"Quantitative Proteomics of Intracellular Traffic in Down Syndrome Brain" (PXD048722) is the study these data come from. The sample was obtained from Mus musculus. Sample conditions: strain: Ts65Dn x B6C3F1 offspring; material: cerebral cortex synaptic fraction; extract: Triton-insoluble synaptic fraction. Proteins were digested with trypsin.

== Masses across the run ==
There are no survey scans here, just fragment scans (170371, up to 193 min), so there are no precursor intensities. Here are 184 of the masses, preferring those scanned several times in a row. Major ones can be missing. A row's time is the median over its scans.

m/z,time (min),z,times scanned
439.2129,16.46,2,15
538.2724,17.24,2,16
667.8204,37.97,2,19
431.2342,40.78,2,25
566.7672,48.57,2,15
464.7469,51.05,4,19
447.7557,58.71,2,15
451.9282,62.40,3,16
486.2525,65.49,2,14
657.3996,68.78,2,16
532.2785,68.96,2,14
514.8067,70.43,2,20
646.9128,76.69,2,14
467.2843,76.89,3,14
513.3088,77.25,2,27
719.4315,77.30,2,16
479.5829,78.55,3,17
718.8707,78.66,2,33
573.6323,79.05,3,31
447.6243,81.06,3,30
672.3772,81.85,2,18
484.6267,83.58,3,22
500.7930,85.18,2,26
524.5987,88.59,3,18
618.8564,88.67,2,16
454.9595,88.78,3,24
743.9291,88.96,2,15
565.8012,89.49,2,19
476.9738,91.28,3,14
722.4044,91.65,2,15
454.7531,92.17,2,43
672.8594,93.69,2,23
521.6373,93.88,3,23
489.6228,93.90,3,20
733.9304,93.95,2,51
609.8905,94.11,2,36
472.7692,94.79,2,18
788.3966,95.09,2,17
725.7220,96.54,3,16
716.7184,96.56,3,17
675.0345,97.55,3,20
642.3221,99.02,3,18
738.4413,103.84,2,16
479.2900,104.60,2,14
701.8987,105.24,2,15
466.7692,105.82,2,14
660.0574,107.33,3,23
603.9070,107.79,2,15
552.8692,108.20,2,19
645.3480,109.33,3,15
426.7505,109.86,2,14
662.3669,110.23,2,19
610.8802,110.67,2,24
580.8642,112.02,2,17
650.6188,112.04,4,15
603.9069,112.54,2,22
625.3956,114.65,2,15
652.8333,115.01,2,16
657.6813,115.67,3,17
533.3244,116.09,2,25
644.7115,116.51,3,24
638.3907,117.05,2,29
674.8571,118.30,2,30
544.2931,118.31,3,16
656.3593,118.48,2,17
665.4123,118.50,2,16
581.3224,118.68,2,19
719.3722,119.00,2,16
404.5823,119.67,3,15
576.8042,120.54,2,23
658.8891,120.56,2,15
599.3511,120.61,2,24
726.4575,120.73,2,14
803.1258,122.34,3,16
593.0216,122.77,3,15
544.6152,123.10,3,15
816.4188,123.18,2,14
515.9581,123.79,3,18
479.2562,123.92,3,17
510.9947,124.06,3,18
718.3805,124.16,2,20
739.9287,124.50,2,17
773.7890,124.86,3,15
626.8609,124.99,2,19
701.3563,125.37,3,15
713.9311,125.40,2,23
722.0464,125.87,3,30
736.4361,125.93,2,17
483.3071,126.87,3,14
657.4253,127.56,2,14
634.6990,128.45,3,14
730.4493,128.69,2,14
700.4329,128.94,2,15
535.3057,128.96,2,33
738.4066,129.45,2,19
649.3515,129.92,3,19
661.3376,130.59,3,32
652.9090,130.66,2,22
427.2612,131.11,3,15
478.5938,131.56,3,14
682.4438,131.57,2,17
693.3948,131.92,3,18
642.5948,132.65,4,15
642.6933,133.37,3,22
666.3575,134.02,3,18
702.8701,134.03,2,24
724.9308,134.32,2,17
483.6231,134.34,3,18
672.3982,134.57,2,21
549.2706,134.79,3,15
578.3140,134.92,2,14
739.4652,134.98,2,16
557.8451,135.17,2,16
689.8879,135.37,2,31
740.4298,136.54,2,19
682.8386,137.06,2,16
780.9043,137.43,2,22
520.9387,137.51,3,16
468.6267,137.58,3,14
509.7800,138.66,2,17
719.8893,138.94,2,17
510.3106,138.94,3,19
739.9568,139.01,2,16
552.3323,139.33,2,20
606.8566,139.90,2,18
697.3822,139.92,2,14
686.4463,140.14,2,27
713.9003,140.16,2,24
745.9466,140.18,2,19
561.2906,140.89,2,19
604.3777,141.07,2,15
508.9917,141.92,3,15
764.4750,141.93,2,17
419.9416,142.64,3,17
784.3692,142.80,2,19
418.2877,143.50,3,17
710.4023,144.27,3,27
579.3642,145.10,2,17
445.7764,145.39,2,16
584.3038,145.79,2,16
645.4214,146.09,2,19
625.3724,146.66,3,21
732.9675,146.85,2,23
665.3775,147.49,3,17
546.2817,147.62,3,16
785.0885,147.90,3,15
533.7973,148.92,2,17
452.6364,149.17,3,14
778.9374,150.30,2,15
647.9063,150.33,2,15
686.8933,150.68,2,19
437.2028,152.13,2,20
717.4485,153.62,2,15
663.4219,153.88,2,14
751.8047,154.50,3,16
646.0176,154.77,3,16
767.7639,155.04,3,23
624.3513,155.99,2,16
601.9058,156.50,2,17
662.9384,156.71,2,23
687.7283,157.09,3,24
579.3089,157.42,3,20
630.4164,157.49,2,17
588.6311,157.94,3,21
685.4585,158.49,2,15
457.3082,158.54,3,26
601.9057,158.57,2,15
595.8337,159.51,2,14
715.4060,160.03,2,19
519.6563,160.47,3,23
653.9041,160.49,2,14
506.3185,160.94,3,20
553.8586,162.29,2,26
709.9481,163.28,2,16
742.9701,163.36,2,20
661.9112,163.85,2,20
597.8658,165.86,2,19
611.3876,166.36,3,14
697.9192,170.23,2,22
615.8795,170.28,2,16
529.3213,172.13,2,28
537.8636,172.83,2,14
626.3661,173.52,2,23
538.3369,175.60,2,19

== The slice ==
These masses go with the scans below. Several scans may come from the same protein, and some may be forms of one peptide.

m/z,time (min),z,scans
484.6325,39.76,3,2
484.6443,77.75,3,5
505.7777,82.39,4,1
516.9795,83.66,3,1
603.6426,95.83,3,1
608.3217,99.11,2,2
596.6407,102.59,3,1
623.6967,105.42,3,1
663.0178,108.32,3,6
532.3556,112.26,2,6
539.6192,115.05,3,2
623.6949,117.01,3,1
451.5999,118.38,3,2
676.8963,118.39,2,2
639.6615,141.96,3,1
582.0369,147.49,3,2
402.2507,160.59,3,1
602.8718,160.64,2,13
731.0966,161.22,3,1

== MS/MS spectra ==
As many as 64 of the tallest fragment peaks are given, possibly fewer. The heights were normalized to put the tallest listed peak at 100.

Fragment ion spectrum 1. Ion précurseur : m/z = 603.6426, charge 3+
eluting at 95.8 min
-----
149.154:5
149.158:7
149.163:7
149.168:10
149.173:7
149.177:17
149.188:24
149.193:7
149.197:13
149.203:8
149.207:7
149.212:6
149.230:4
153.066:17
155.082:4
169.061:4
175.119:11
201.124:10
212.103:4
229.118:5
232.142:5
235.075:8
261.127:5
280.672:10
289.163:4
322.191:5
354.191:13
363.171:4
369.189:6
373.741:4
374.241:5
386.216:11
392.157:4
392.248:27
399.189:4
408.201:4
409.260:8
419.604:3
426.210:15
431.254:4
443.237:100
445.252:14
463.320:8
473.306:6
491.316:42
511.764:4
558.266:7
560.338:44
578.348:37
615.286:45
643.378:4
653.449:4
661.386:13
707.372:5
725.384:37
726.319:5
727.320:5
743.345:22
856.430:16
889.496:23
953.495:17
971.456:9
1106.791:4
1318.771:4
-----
Proposed sequence: [+304.2071]-SVSM[+15.9949]LDLQGDGPGGR - 0.99
Source protein: Ras/Rap GTPase-activating protein SynGAP (Syngap1, F6SEU4)
Labelled peaks: y1 = 175.119; y2 = 232.142; y3 = 289.163; y4 = 386.216; y5 = 443.237; y6 = 558.266; y7 = 615.286; y8 = 743.345; y9 = 856.430; y10 = 971.456; b1 = 392.248; b2 = 491.316; b3 = 578.348; b4 = 725.384; b6 = 953.495; y4-NH3 = 369.189; y5-NH3 = 426.210; y8-NH3 = 726.319; y8-H2O²⁺ = 363.171; b2-H2O = 473.306; b3-H2O = 560.338; b4-CH4SO = 661.386; b4-H2O = 707.372; b6-CH4SO = 889.496; a2 = 463.320; int. GP = 155.082; int. LD-CO = 201.124; int. GPG = 212.103; int. LD = 229.118; int. SM[+15.9949] = 235.075; int. M[+15.9949]L = 261.127

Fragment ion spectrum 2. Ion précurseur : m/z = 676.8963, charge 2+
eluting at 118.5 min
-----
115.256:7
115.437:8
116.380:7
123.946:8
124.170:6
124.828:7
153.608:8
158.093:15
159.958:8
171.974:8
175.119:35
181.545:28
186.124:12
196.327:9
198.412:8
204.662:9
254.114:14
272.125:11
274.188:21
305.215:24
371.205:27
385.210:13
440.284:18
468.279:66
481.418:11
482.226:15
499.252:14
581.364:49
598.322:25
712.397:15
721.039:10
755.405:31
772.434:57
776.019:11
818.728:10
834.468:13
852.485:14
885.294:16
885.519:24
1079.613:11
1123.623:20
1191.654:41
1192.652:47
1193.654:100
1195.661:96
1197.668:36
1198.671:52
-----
Proposed sequence: [+304.2071]-YIPSSLNVR - 0.98
Source protein: Leucine-rich repeat transmembrane protein FLRT2 (Flrt2, Q8BLU0)
Labelled peaks: y1 = 175.119; y2 = 274.188; y7 = 772.434; y8 = 885.519; b1 = 468.279; b2 = 581.364; b5 = 852.485; b7 = 1079.613; y1-NH3 = 158.093; y3-NH3 = 371.205; y7-NH3 = 755.405; b5-H2O = 834.468; a1 = 440.284; int. PSS-H2O = 254.114; int. PSS = 272.125; int. IPSS = 385.210; int. PSSLN = 499.252; int. PSSLNV = 598.322; tag ion = 305.215

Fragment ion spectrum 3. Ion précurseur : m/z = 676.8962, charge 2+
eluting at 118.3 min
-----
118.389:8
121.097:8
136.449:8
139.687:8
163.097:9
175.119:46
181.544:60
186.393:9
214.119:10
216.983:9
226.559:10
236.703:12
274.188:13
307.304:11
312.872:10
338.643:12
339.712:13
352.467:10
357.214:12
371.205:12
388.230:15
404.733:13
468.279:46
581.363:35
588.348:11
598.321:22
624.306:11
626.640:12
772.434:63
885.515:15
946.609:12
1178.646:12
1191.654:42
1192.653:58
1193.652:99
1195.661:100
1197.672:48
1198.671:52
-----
Same precursor as scan 2 and at about the same time. The peaks in common include that scan's b1, b2, y1, y2, y7 and y8.
Proposed sequence: [+304.2071]-YIPSSLNVR - 0.99
Source protein: Leucine-rich repeat transmembrane protein FLRT2 (Flrt2, Q8BLU0)
Labelled peaks: y1 = 175.119; y2 = 274.188; y3 = 388.230; y5 = 588.348; y7 = 772.434; y8 = 885.515; b1 = 468.279; b2 = 581.363; y3-NH3 = 371.205; int. PSSLNV = 598.321

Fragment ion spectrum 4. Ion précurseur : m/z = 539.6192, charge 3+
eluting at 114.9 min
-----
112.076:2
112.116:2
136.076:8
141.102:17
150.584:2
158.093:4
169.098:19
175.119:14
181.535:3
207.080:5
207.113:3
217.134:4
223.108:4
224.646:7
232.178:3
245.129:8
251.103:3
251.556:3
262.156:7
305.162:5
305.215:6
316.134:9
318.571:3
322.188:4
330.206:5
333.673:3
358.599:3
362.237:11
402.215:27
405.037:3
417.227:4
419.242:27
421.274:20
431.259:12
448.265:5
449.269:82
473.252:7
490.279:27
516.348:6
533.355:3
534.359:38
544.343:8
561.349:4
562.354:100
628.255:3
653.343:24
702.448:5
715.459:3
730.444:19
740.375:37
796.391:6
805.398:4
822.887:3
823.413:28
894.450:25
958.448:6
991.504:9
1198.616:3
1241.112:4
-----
Proposed sequence: [+304.2071]-GSIPAM[+15.9949]SYAPFR - 0.99
Source protein: Ras/Rap GTPase-activating protein SynGAP (Syngap1, F6SEU4)
Labelled peaks: y1 = 175.119; y2 = 322.188; y3 = 419.242; y4 = 490.279; y5 = 653.343; y6 = 740.375; y8 = 958.448; b1 = 362.237; b2 = 449.269; b3 = 562.354; b5 = 730.444; b9 = 1198.616; y1-NH3 = 158.093; y2-NH3 = 305.162; y3-NH3 = 402.215; y4-NH3 = 473.252; y7-CH4SO = 823.413; y8-CH4SO = 894.450; y9-CH4SO = 991.504; b2-H2O = 431.259; b3-H2O = 544.343; a2 = 421.274; a3 = 534.359; a5 = 702.448; int. PA-CO = 141.102; int. PA = 169.098; int. PF-CO = 217.134; int. SY-CO = 223.108; int. PF = 245.129; int. SY = 251.103; int. PAM[+15.9949] = 316.134; Imm-Y = 136.076; tag ion = 305.215

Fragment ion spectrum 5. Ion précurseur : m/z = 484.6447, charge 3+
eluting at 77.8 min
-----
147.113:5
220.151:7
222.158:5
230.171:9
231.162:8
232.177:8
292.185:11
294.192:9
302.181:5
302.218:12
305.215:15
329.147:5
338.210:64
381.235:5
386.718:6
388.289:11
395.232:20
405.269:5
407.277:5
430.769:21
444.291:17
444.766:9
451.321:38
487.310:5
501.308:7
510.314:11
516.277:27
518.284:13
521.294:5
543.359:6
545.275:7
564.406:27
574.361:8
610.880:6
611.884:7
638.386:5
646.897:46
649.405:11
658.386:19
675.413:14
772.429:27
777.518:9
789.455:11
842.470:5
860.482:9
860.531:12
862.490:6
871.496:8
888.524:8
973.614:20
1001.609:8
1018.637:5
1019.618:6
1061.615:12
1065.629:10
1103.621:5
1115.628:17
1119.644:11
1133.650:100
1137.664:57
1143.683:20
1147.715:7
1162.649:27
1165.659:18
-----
Proposed sequence: [+304.2071]-RVDNVLK[+304.2071] - 0.98
Source protein: Ras/Rap GTPase-activating protein SynGAP (Syngap1, F6SEU4)
Labelled peaks: y1 = 451.321; y2 = 564.406; y4 = 777.518; b1²⁺ = 231.162; b3 = 675.413; b3²⁺ = 338.210; b4 = 789.455; b4²⁺ = 395.232; b5 = 888.524; b5²⁺ = 444.766; b6 = 1001.609; b6²⁺ = 501.308; y6-H2O²⁺ = 487.310; b2-NH3 = 543.359; b3-NH3 = 658.386; b4-NH3 = 772.429; b4-NH3²⁺ = 386.718; b5-NH3 = 871.496; a5 = 860.531; a6 = 973.614; int. VDN = 329.147; tag ion = 305.215

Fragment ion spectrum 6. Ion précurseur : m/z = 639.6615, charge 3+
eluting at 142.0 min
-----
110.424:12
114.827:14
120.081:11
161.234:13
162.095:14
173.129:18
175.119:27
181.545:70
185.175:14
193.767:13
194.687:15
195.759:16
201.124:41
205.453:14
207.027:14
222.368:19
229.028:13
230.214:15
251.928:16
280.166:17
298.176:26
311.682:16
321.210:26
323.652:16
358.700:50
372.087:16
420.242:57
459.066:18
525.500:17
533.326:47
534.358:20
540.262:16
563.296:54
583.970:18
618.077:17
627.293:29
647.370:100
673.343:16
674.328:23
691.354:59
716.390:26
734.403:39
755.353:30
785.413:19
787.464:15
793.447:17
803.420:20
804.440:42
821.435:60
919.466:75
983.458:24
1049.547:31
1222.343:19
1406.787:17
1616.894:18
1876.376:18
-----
Proposed sequence: [+304.2071]-DLNSSIDLQSFM[+15.9949]AR - 0.99
Source protein: Ras/Rap GTPase-activating protein SynGAP (Syngap1, F6SEU4)
Labelled peaks: y1 = 175.119; y4 = 540.262; y5 = 627.293; y6 = 755.353; y8 = 983.458; b1 = 420.242; b2 = 533.326; b3 = 647.370; b4 = 734.403; b5 = 821.435; b7 = 1049.547; y5-CH4SO = 563.296; y6-CH4SO = 691.354; y7-CH4SO = 804.440; y8-CH4SO = 919.466; b4-H2O = 716.390; b5-H2O = 803.420; Imm-F = 120.081

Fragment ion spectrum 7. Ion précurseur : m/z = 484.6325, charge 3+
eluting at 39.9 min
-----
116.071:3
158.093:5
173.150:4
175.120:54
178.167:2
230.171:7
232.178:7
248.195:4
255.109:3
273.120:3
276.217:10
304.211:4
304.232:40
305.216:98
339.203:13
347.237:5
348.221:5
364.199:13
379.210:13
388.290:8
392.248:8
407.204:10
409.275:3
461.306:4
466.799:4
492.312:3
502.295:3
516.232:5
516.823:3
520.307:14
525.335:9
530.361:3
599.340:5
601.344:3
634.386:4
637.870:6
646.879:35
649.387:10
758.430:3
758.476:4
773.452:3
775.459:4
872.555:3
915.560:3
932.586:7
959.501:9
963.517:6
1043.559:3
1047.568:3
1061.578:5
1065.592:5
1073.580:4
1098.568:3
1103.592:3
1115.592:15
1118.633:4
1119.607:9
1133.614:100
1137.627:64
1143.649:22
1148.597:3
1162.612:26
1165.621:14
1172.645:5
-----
Proposed sequence: [+304.2071]-SQPK[+304.2071]LDR - 0.60
Source protein: Ras/Rap GTPase-activating protein SynGAP (Syngap1, F6SEU4) (or a close relative), if the peptide is right
Labelled peaks: y1 = 175.120; y5 = 932.586; y5²⁺ = 466.799; b1 = 392.248; b2 = 520.307; b4²⁺ = 525.335; y1-NH3 = 158.093; y2-NH3 = 273.120; y5-NH3 = 915.560; b2-H2O = 502.295; b4-NH3²⁺ = 516.823; a2 = 492.312; tag ion = 305.216

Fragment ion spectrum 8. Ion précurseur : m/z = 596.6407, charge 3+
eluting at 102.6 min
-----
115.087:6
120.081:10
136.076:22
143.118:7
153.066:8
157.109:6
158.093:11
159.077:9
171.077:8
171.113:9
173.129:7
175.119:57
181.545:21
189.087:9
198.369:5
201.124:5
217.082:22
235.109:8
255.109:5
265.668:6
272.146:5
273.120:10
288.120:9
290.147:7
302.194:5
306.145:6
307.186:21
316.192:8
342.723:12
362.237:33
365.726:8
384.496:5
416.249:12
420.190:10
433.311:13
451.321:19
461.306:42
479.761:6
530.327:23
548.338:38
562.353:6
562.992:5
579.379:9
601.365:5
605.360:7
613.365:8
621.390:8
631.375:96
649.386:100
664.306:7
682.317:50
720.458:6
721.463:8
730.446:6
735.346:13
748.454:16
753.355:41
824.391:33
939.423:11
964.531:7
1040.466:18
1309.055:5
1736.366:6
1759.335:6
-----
Proposed sequence: [+304.2071]-GVSTVTDAASGTFDR - 0.99
Source protein: BCAS3 microtubule associated cell migration factor (Bcas3, Q8CCN5)
Labelled peaks: y1 = 175.119; y2 = 290.147; y6 = 682.317; y7 = 753.355; y8 = 824.391; y9 = 939.423; y10 = 1040.466; y13²⁺ = 664.306; b1 = 362.237; b2 = 461.306; b3 = 548.338; b4 = 649.386; b5 = 748.454; b7 = 964.531; y1-H2O = 157.109; y1-NH3 = 158.093; y2-NH3 = 273.120; y3-NH3 = 420.190; y7-H2O = 735.346; b3-H2O = 530.327; b4-H2O = 631.375; b5-H2O = 730.446; a2 = 433.311; a4 = 621.390; a5 = 720.458; int. AS = 159.077; int. ST-H2O = 171.077; int. TV-CO = 173.129; int. ST = 189.087; int. TV = 201.124; int. TD = 217.082; int. TDA = 288.120; int. GTF = 306.145; Imm-F = 120.081

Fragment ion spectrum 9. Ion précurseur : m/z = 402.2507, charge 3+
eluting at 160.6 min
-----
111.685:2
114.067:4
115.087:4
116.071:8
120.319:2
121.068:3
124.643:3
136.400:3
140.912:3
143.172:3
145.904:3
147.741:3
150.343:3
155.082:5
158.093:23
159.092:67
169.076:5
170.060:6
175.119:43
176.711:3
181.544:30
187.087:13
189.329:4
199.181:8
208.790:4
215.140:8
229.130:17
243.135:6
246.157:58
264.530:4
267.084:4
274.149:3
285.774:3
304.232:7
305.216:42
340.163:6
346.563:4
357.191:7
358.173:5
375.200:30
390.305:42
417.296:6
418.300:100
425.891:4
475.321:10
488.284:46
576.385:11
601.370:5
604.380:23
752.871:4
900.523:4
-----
Proposed sequence: [+304.2071]-LWIIEAR - 0.99
Source protein: Ras/Rap GTPase-activating protein SynGAP (Syngap1, F6SEU4)
Labelled peaks: y1 = 175.119; y2 = 246.157; y3 = 375.200; y4 = 488.284; y5 = 601.370; b1 = 418.300; b2 = 604.380; y1-NH3 = 158.093; y2-NH3 = 229.130; y3-H2O = 357.191; y3-NH3 = 358.173; a1 = 390.305; a2 = 576.385; int. IE-CO = 215.140; int. IE = 243.135; Imm-W = 159.092; tag ion = 305.216

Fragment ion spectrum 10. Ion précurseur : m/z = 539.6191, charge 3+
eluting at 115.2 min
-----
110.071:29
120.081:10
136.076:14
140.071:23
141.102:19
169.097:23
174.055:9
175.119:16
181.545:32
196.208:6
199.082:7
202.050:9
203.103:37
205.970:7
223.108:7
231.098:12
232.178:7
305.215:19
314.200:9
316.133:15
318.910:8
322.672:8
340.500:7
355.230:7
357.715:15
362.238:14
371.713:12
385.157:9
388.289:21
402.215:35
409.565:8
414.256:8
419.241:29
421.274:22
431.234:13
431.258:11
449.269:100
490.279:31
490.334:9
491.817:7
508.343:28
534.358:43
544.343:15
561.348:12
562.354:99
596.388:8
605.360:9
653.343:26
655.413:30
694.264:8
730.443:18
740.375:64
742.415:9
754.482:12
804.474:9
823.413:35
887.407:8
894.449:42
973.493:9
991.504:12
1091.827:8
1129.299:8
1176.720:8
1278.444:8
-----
Same precursor as scan 4 and at about the same time. Shared peaks include scan 4's b2, b3, b5, y1, y3, y4, y5 and y6.
Proposed sequence: [+304.2071]-GSIPAM[+15.9949]SYAPFR - 0.99
Source protein: Ras/Rap GTPase-activating protein SynGAP (Syngap1, F6SEU4)
Labelled peaks: y1 = 175.119; y3 = 419.241; y4 = 490.279; y5 = 653.343; y6 = 740.375; y7 = 887.407; b1 = 362.238; b2 = 449.269; b3 = 562.354; b5 = 730.443; y3-NH3 = 402.215; y7-CH4SO = 823.413; y8-CH4SO = 894.449; y9-CH4SO = 991.504; b2-H2O = 431.258; b3-H2O = 544.343; a2 = 421.274; a3 = 534.358; int. PA-CO = 141.102; int. PA = 169.097; int. PAM[+15.9949] = 316.133; Imm-F = 120.081; Imm-Y = 136.076; tag ion = 305.215

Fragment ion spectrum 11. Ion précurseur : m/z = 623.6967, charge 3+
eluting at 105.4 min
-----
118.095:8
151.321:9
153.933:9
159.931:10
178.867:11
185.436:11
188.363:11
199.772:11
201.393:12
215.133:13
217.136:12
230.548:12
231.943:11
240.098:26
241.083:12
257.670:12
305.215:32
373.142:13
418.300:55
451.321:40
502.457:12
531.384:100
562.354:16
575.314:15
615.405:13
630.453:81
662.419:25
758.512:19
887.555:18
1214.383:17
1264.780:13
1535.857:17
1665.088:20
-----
Proposed sequence: [+304.2071]-LLVQEQQM[+15.9949]QK[+304.2071] - 0.99
Source protein: a variant or close relative of Ras/Rap GTPase-activating protein SynGAP (Syngap1, F6SEU4)
Labelled peaks: y1 = 451.321; b1 = 418.300; b2 = 531.384; b3 = 630.453; b4 = 758.512; b5 = 887.555; y2-NH3 = 562.354; y3-CH4SO = 662.419; tag ion = 305.215

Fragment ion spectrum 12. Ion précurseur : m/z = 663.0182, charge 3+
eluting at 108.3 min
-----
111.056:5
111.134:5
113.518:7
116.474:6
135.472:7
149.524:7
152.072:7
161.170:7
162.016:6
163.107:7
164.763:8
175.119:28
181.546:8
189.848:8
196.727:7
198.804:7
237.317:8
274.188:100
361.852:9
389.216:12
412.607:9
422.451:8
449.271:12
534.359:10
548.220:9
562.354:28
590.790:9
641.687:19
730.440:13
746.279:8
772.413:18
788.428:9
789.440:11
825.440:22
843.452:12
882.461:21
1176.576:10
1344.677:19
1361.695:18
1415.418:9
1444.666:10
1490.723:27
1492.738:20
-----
Against scan 4, this peptide measures about 370.20 Da heavier. Recurring here: scan 4's b2, b3, b5 and y1. Moved by the same mass: that scan's y3 to 789.440 (y6 here).
Proposed sequence: [+304.2071]-GSIPAM[+15.9949]SYAPFRDVR - 0.99
Source protein: Ras/Rap GTPase-activating protein SynGAP (Syngap1, F6SEU4)
Labelled peaks: y1 = 175.119; y2 = 274.188; y3 = 389.216; y6 = 789.440; b2 = 449.271; b3 = 562.354; b5 = 730.440; y6-NH3 = 772.413; y7-NH3 = 843.452; y12-CH4SO = 1361.695; a3 = 534.359; parent-CH4SO³⁺ = 641.687

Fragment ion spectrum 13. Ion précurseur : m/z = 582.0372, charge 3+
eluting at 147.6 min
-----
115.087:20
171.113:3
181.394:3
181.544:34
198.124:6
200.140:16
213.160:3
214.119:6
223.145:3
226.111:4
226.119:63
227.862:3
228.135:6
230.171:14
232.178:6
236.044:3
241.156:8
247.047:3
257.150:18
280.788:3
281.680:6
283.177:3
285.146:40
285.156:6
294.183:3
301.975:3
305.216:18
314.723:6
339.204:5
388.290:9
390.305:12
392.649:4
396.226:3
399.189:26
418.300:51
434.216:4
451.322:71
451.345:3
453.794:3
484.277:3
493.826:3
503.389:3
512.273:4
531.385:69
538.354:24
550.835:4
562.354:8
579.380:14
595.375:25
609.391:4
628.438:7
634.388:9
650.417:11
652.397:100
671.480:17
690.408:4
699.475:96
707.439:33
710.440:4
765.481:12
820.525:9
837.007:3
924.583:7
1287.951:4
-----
Proposed sequence: [+304.2071]-ILPAPQLGAQK[+304.2071] - 0.99
Source protein: BCAS3 microtubule associated cell migration factor (Bcas3, Q8CCN5)
Labelled peaks: y1 = 451.322; y2 = 579.380; y3 = 650.417; y4 = 707.439; y5 = 820.525; b1 = 418.300; b2 = 531.385; b3 = 628.438; b4 = 699.475; b6 = 924.583; y2-NH3 = 562.354; y2-NH3²⁺ = 281.680; y4-NH3 = 690.408; a1 = 390.305; a2 = 503.389; a4 = 671.480; int. LG = 171.113; int. PQ-CO = 198.124; int. PQ = 226.119; int. PQL = 339.204; int. PQLG = 396.226; tag ion = 305.216

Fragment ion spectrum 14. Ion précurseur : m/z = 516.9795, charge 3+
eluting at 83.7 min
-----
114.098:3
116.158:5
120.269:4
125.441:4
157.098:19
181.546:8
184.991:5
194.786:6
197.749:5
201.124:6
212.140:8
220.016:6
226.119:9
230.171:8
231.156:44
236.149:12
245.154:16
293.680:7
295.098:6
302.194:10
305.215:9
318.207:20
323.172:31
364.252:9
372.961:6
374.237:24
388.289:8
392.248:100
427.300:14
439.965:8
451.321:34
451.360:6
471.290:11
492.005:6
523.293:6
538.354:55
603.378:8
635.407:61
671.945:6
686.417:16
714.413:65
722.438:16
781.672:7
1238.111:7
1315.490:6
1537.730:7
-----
Proposed sequence: [+304.2071]-SPPQISPSK[+304.2071] - 0.99
Source protein: BCAS3 microtubule associated cell migration factor (Bcas3, Q8CCN5)
Labelled peaks: y1 = 451.321; y2 = 538.354; y3 = 635.407; y3²⁺ = 318.207; y4 = 722.438; b1 = 392.248; b4 = 714.413; b2-H2O = 471.290; a1 = 364.252; a4 = 686.417; int. IS = 201.124; int. PQ = 226.119; int. PPQ = 323.172; tag ion = 305.215

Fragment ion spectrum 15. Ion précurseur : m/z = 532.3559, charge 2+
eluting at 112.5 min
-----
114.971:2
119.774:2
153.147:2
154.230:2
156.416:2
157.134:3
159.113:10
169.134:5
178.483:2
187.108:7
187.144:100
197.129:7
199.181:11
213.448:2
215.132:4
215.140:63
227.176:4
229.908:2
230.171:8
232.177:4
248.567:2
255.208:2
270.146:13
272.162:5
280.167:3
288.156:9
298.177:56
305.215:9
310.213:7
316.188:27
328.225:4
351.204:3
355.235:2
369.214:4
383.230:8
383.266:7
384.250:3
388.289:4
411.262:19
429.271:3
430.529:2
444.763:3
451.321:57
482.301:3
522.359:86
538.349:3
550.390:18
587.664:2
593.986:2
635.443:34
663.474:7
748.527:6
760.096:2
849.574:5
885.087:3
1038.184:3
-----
Proposed sequence: TLTLIAK[+304.2071] - 0.98
Source protein: Ras/Rap GTPase-activating protein SynGAP (Syngap1, F6SEU4) (or a close relative)
Labelled peaks: y1 = 451.321; y2 = 522.359; y3 = 635.443; y4 = 748.527; y5 = 849.574; b2 = 215.140; b3 = 316.188; b4 = 429.271; b2-H2O = 197.129; b3-H2O = 298.177; b4-H2O = 411.262; a2 = 187.144; int. LI-CO = 199.181; int. LI = 227.176; int. LTL-H2O = 310.213; int. LTL = 328.225; tag ion = 305.215

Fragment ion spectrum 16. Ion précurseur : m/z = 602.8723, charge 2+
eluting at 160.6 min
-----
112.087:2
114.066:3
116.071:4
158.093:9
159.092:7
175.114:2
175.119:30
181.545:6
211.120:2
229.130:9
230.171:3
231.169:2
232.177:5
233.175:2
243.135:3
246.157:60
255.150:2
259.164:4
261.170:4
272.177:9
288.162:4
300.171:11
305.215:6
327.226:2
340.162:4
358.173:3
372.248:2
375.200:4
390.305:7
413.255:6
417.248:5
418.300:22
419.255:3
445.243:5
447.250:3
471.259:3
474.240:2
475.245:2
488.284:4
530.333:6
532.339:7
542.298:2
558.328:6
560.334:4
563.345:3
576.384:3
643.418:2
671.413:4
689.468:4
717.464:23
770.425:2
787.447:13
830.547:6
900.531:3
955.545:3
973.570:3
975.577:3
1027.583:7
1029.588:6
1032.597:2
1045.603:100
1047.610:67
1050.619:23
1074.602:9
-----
Same neutral mass as scan 9, in a different charge state and at about the same time. Recurring here: that scan's b1, y1, y2, y3 and y4.
Proposed sequence: [+304.2071]-LWIIEAR - 0.95
Source protein: Ras/Rap GTPase-activating protein SynGAP (Syngap1, F6SEU4)
Labelled peaks: y1 = 175.119; y2 = 246.157; y3 = 375.200; y4 = 488.284; y6 = 787.447; b1 = 418.300; b3 = 717.464; b4 = 830.547; y1-NH3 = 158.093; y2-NH3 = 229.130; y3-NH3 = 358.173; y4-NH3 = 471.259; y6-NH3 = 770.425; a1 = 390.305; a2 = 576.384; a3 = 689.468; int. WII = 413.255; int. WIIE = 542.298; Imm-R-NH3 = 112.087; Imm-W = 159.092; tag ion = 305.215

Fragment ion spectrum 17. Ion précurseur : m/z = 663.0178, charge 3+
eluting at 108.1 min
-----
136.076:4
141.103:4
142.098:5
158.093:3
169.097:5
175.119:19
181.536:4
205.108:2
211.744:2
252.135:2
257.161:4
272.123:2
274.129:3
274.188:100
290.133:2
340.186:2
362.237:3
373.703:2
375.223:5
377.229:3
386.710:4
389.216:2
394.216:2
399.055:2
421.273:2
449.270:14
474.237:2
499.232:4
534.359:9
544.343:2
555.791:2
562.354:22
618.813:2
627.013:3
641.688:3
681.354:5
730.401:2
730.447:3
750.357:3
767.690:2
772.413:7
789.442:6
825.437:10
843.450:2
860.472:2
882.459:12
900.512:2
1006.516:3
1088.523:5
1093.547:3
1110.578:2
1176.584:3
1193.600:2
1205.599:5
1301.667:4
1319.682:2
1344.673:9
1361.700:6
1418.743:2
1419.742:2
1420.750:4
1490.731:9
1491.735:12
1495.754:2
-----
The same precursor as scan 12 and at about the same time. Recurring here: that scan's b2, b3, b5, y1, y2, y3 and y6.
Proposed sequence: [+304.2071]-GSIPAM[+15.9949]SYAPFRDVR - 0.99
Source protein: Ras/Rap GTPase-activating protein SynGAP (Syngap1, F6SEU4)
Labelled peaks: y1 = 175.119; y2 = 274.188; y3 = 389.216; y6 = 789.442; y7 = 860.472; y9 = 1110.578; y9²⁺ = 555.791; b1 = 362.237; b2 = 449.270; b3 = 562.354; b5 = 730.447; y1-NH3 = 158.093; y2-NH3 = 257.161; y6-NH3 = 772.413; y6-NH3²⁺ = 386.710; y7-NH3 = 843.450; y8-NH3 = 1006.516; y9-NH3 = 1093.547; y12-CH4SO = 1361.700; b3-H2O = 544.343; b7-CH4SO = 900.512; a2 = 421.273; a3 = 534.359; parent-CH4SO³⁺ = 641.688; int. PA-CO = 141.103; int. PA = 169.097; Imm-Y = 136.076

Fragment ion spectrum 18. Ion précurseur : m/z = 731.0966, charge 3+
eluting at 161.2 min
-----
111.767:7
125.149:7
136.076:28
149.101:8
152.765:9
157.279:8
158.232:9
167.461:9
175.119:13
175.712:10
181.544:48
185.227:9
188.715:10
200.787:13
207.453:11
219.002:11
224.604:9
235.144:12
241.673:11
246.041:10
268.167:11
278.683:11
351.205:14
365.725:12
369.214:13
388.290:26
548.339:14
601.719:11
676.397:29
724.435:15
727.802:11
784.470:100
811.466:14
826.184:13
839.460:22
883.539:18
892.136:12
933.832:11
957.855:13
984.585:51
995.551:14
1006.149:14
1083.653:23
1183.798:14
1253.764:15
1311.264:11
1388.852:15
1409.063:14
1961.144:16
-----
Proposed sequence: DK[+304.2071]AGYVGLVTVPVATLAGR - 0.99
Source protein: Ras/Rap GTPase-activating protein SynGAP (Syngap1, F6SEU4)
Labelled peaks: y1 = 175.119; y8 = 784.470; y9 = 883.539; y10 = 984.585; y11 = 1083.653; y13 = 1253.764; b2 = 548.339; b4 = 676.397; b5 = 839.460; b7 = 995.551; a5 = 811.466; int. PVA = 268.167; int. PVAT = 369.214; int. K[+304.2071]AGY = 724.435; Imm-Y = 136.076

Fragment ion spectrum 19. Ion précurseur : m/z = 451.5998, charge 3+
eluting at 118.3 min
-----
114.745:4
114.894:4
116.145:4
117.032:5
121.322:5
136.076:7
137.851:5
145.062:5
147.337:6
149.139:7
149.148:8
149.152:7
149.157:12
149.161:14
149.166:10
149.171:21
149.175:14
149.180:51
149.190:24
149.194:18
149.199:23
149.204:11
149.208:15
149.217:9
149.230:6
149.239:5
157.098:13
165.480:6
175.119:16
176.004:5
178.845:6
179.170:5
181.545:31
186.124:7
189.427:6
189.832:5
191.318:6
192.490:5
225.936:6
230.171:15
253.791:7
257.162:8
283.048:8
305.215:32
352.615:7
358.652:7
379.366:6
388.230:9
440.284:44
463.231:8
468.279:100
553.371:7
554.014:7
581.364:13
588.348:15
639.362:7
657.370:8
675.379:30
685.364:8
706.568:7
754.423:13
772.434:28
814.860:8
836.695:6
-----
Same neutral mass as scan 3, at another charge and at about the same time. The peaks in common include scan 3's b1, b2, y1, y3, y5 and y7.
Proposed sequence: [+304.2071]-YIPSSLNVR - 0.99
Source protein: Leucine-rich repeat transmembrane protein FLRT2 (Flrt2, Q8BLU0)
Labelled peaks: y1 = 175.119; y3 = 388.230; y5 = 588.348; y6 = 675.379; y7 = 772.434; b1 = 468.279; b2 = 581.364; y2-NH3 = 257.162; y6-H2O = 657.370; y7-H2O = 754.423; a1 = 440.284; a2 = 553.371; Imm-Y = 136.076; tag ion = 305.215

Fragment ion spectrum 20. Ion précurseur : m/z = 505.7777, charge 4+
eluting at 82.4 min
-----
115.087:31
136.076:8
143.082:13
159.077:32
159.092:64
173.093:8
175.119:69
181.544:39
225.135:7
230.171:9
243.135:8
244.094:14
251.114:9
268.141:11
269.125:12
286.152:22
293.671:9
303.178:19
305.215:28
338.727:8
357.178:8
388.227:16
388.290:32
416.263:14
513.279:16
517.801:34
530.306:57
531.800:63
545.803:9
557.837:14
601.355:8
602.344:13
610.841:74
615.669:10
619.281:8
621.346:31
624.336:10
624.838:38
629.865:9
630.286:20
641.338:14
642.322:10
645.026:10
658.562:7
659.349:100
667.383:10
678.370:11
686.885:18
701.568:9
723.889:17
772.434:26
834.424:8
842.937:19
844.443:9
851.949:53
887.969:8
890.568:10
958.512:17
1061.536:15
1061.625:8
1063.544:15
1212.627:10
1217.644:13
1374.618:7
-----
Proposed sequence: SAAERDK[+304.2071]WIENLQR - 0.99
Source protein: Ras/Rap GTPase-activating protein SynGAP (Syngap1, F6SEU4)
Labelled peaks: y1 = 175.119; y2 = 303.178; y3 = 416.263; y4 = 530.306; y5 = 659.349; y6 = 772.434; y7 = 958.512; y12³⁺ = 621.346; y13³⁺ = 645.026; b2 = 159.077; b6 = 630.286; b7²⁺ = 531.800; b8²⁺ = 624.838; y2-NH3 = 286.152; y4-NH3 = 513.279; y5-H2O = 641.338; y5-NH3 = 642.322; int. AA-CO = 115.087; int. AA = 143.082; int. IE = 243.135; int. EN = 244.094; int. IEN = 357.178; Imm-W = 159.092; tag ion = 305.215

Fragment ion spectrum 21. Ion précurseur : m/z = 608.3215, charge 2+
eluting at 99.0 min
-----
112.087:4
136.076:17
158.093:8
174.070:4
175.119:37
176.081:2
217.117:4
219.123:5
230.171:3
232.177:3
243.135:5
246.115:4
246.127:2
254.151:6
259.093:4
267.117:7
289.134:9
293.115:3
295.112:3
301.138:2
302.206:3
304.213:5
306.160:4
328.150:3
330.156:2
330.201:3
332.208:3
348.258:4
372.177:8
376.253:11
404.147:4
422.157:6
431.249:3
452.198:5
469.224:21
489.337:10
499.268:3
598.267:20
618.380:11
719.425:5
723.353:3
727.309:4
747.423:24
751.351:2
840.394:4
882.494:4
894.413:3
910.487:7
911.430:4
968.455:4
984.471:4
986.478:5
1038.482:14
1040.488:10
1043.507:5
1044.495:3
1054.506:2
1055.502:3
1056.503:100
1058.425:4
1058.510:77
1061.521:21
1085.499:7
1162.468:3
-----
Proposed sequence: [+304.2071]-AIEEYMR - 0.99
Source protein: Ras/Rap GTPase-activating protein SynGAP (Syngap1, F6SEU4)
Labelled peaks: y1 = 175.119; y2 = 306.160; y3 = 469.224; y4 = 598.267; y5 = 727.309; y6 = 840.394; b1 = 376.253; b2 = 489.337; b3 = 618.380; b4 = 747.423; b5 = 910.487; y1-NH3 = 158.093; y2-NH3 = 289.134; y3-NH3 = 452.198; a1 = 348.258; a4 = 719.425; a5 = 882.494; int. IEE = 372.177; int. EEY-H2O = 404.147; int. EEY = 422.157; Imm-R-NH3 = 112.087; Imm-Y = 136.076

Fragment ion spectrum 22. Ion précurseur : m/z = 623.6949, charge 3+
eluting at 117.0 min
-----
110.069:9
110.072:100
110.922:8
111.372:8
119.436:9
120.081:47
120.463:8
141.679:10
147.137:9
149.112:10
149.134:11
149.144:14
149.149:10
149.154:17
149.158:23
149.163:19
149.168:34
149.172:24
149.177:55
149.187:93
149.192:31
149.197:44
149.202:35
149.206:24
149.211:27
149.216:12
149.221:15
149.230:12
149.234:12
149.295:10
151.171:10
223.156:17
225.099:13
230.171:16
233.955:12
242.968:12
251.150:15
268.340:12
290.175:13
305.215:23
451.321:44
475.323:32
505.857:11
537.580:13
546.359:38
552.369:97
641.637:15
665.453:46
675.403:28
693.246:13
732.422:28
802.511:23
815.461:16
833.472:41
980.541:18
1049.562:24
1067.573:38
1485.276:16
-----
Proposed sequence: [+304.2071]-GIAEGTFSHLTK[+304.2071] - 0.99
Source protein: Leucine-rich repeat transmembrane protein FLRT2 (Flrt2, Q8BLU0)
Labelled peaks: y1 = 451.321; y2 = 552.369; y3 = 665.453; y4 = 802.511; b2 = 475.323; b3 = 546.359; b4 = 675.403; b5 = 732.422; b6 = 833.472; b7 = 980.541; b8 = 1067.573; b6-H2O = 815.461; b8-H2O = 1049.562; int. HL-CO = 223.156; int. SH = 225.099; int. HL = 251.150; Imm-H = 110.072; Imm-F = 120.081; tag ion = 305.215

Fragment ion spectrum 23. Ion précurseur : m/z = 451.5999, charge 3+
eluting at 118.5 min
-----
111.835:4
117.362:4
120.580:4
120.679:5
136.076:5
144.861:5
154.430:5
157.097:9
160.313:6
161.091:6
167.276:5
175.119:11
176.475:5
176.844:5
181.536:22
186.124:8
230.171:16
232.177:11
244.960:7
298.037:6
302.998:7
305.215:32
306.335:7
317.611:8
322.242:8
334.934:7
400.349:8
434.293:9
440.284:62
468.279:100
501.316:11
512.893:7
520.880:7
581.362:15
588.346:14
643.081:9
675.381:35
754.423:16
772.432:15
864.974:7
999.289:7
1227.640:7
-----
Same neutral mass as scan 3, in a different charge state and at about the same time. The peaks in common include scan 3's b1, b2, y1, y5 and y7.
Proposed sequence: [+304.2071]-YIPSSLNVR - 0.99
Source protein: Leucine-rich repeat transmembrane protein FLRT2 (Flrt2, Q8BLU0)
Labelled peaks: y1 = 175.119; y4 = 501.316; y5 = 588.346; y6 = 675.381; y7 = 772.432; b1 = 468.279; b2 = 581.362; y7-H2O = 754.423; a1 = 440.284; Imm-Y = 136.076; tag ion = 305.215

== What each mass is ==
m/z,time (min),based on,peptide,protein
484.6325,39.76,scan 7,[+304.2071]-SQPK[+304.2071]LDR (uncertain),"Syngap1 (or a close relative), if the peptide is right"
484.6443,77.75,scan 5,[+304.2071]-RVDNVLK[+304.2071],Syngap1
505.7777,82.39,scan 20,SAAERDK[+304.2071]WIENLQR,Syngap1
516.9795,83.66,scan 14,[+304.2071]-SPPQISPSK[+304.2071],Bcas3
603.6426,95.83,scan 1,[+304.2071]-SVSM[+15.9949]LDLQGDGPGGR,Syngap1
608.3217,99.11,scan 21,[+304.2071]-AIEEYMR,Syngap1
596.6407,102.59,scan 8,[+304.2071]-GVSTVTDAASGTFDR,Bcas3
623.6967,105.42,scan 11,[+304.2071]-LLVQEQQM[+15.9949]QK[+304.2071],a variant or close relative of Syngap1
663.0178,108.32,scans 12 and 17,[+304.2071]-GSIPAM[+15.9949]SYAPFRDVR,Syngap1
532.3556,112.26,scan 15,TLTLIAK[+304.2071],Syngap1 (or a close relative)
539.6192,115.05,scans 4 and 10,[+304.2071]-GSIPAM[+15.9949]SYAPFR,Syngap1
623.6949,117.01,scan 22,[+304.2071]-GIAEGTFSHLTK[+304.2071],Flrt2
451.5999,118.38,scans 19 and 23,[+304.2071]-YIPSSLNVR,Flrt2
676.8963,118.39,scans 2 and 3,[+304.2071]-YIPSSLNVR,Flrt2
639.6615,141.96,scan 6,[+304.2071]-DLNSSIDLQSFM[+15.9949]AR,Syngap1
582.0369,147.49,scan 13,[+304.2071]-ILPAPQLGAQK[+304.2071],Bcas3
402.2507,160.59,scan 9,[+304.2071]-LWIIEAR,Syngap1
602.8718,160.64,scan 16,[+304.2071]-LWIIEAR,Syngap1
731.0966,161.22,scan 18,DK[+304.2071]AGYVGLVTVPVATLAGR,Syngap1

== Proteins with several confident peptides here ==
- Scans 1, 4, 5, 6, 9, 10, 11, 12, 15, 16, 17, 18, 20 and 21: 11 peptides of Ras/Rap GTPase-activating protein SynGAP (Syngap1, F6SEU4) or of its close relatives. Scan 7 may belong here too.
- Scans 2, 3, 19, 22 and 23: 2 peptides of Leucine-rich repeat transmembrane protein FLRT2 (Flrt2, Q8BLU0). These scans cover residues 220-231 and 327-335 of its 660 residues.
- Scans 8, 13 and 14: 3 peptides of BCAS3 microtubule associated cell migration factor (Bcas3, Q8CCN5). These scans cover residues 128-138, 565-573 and 814-828 of its 928 residues.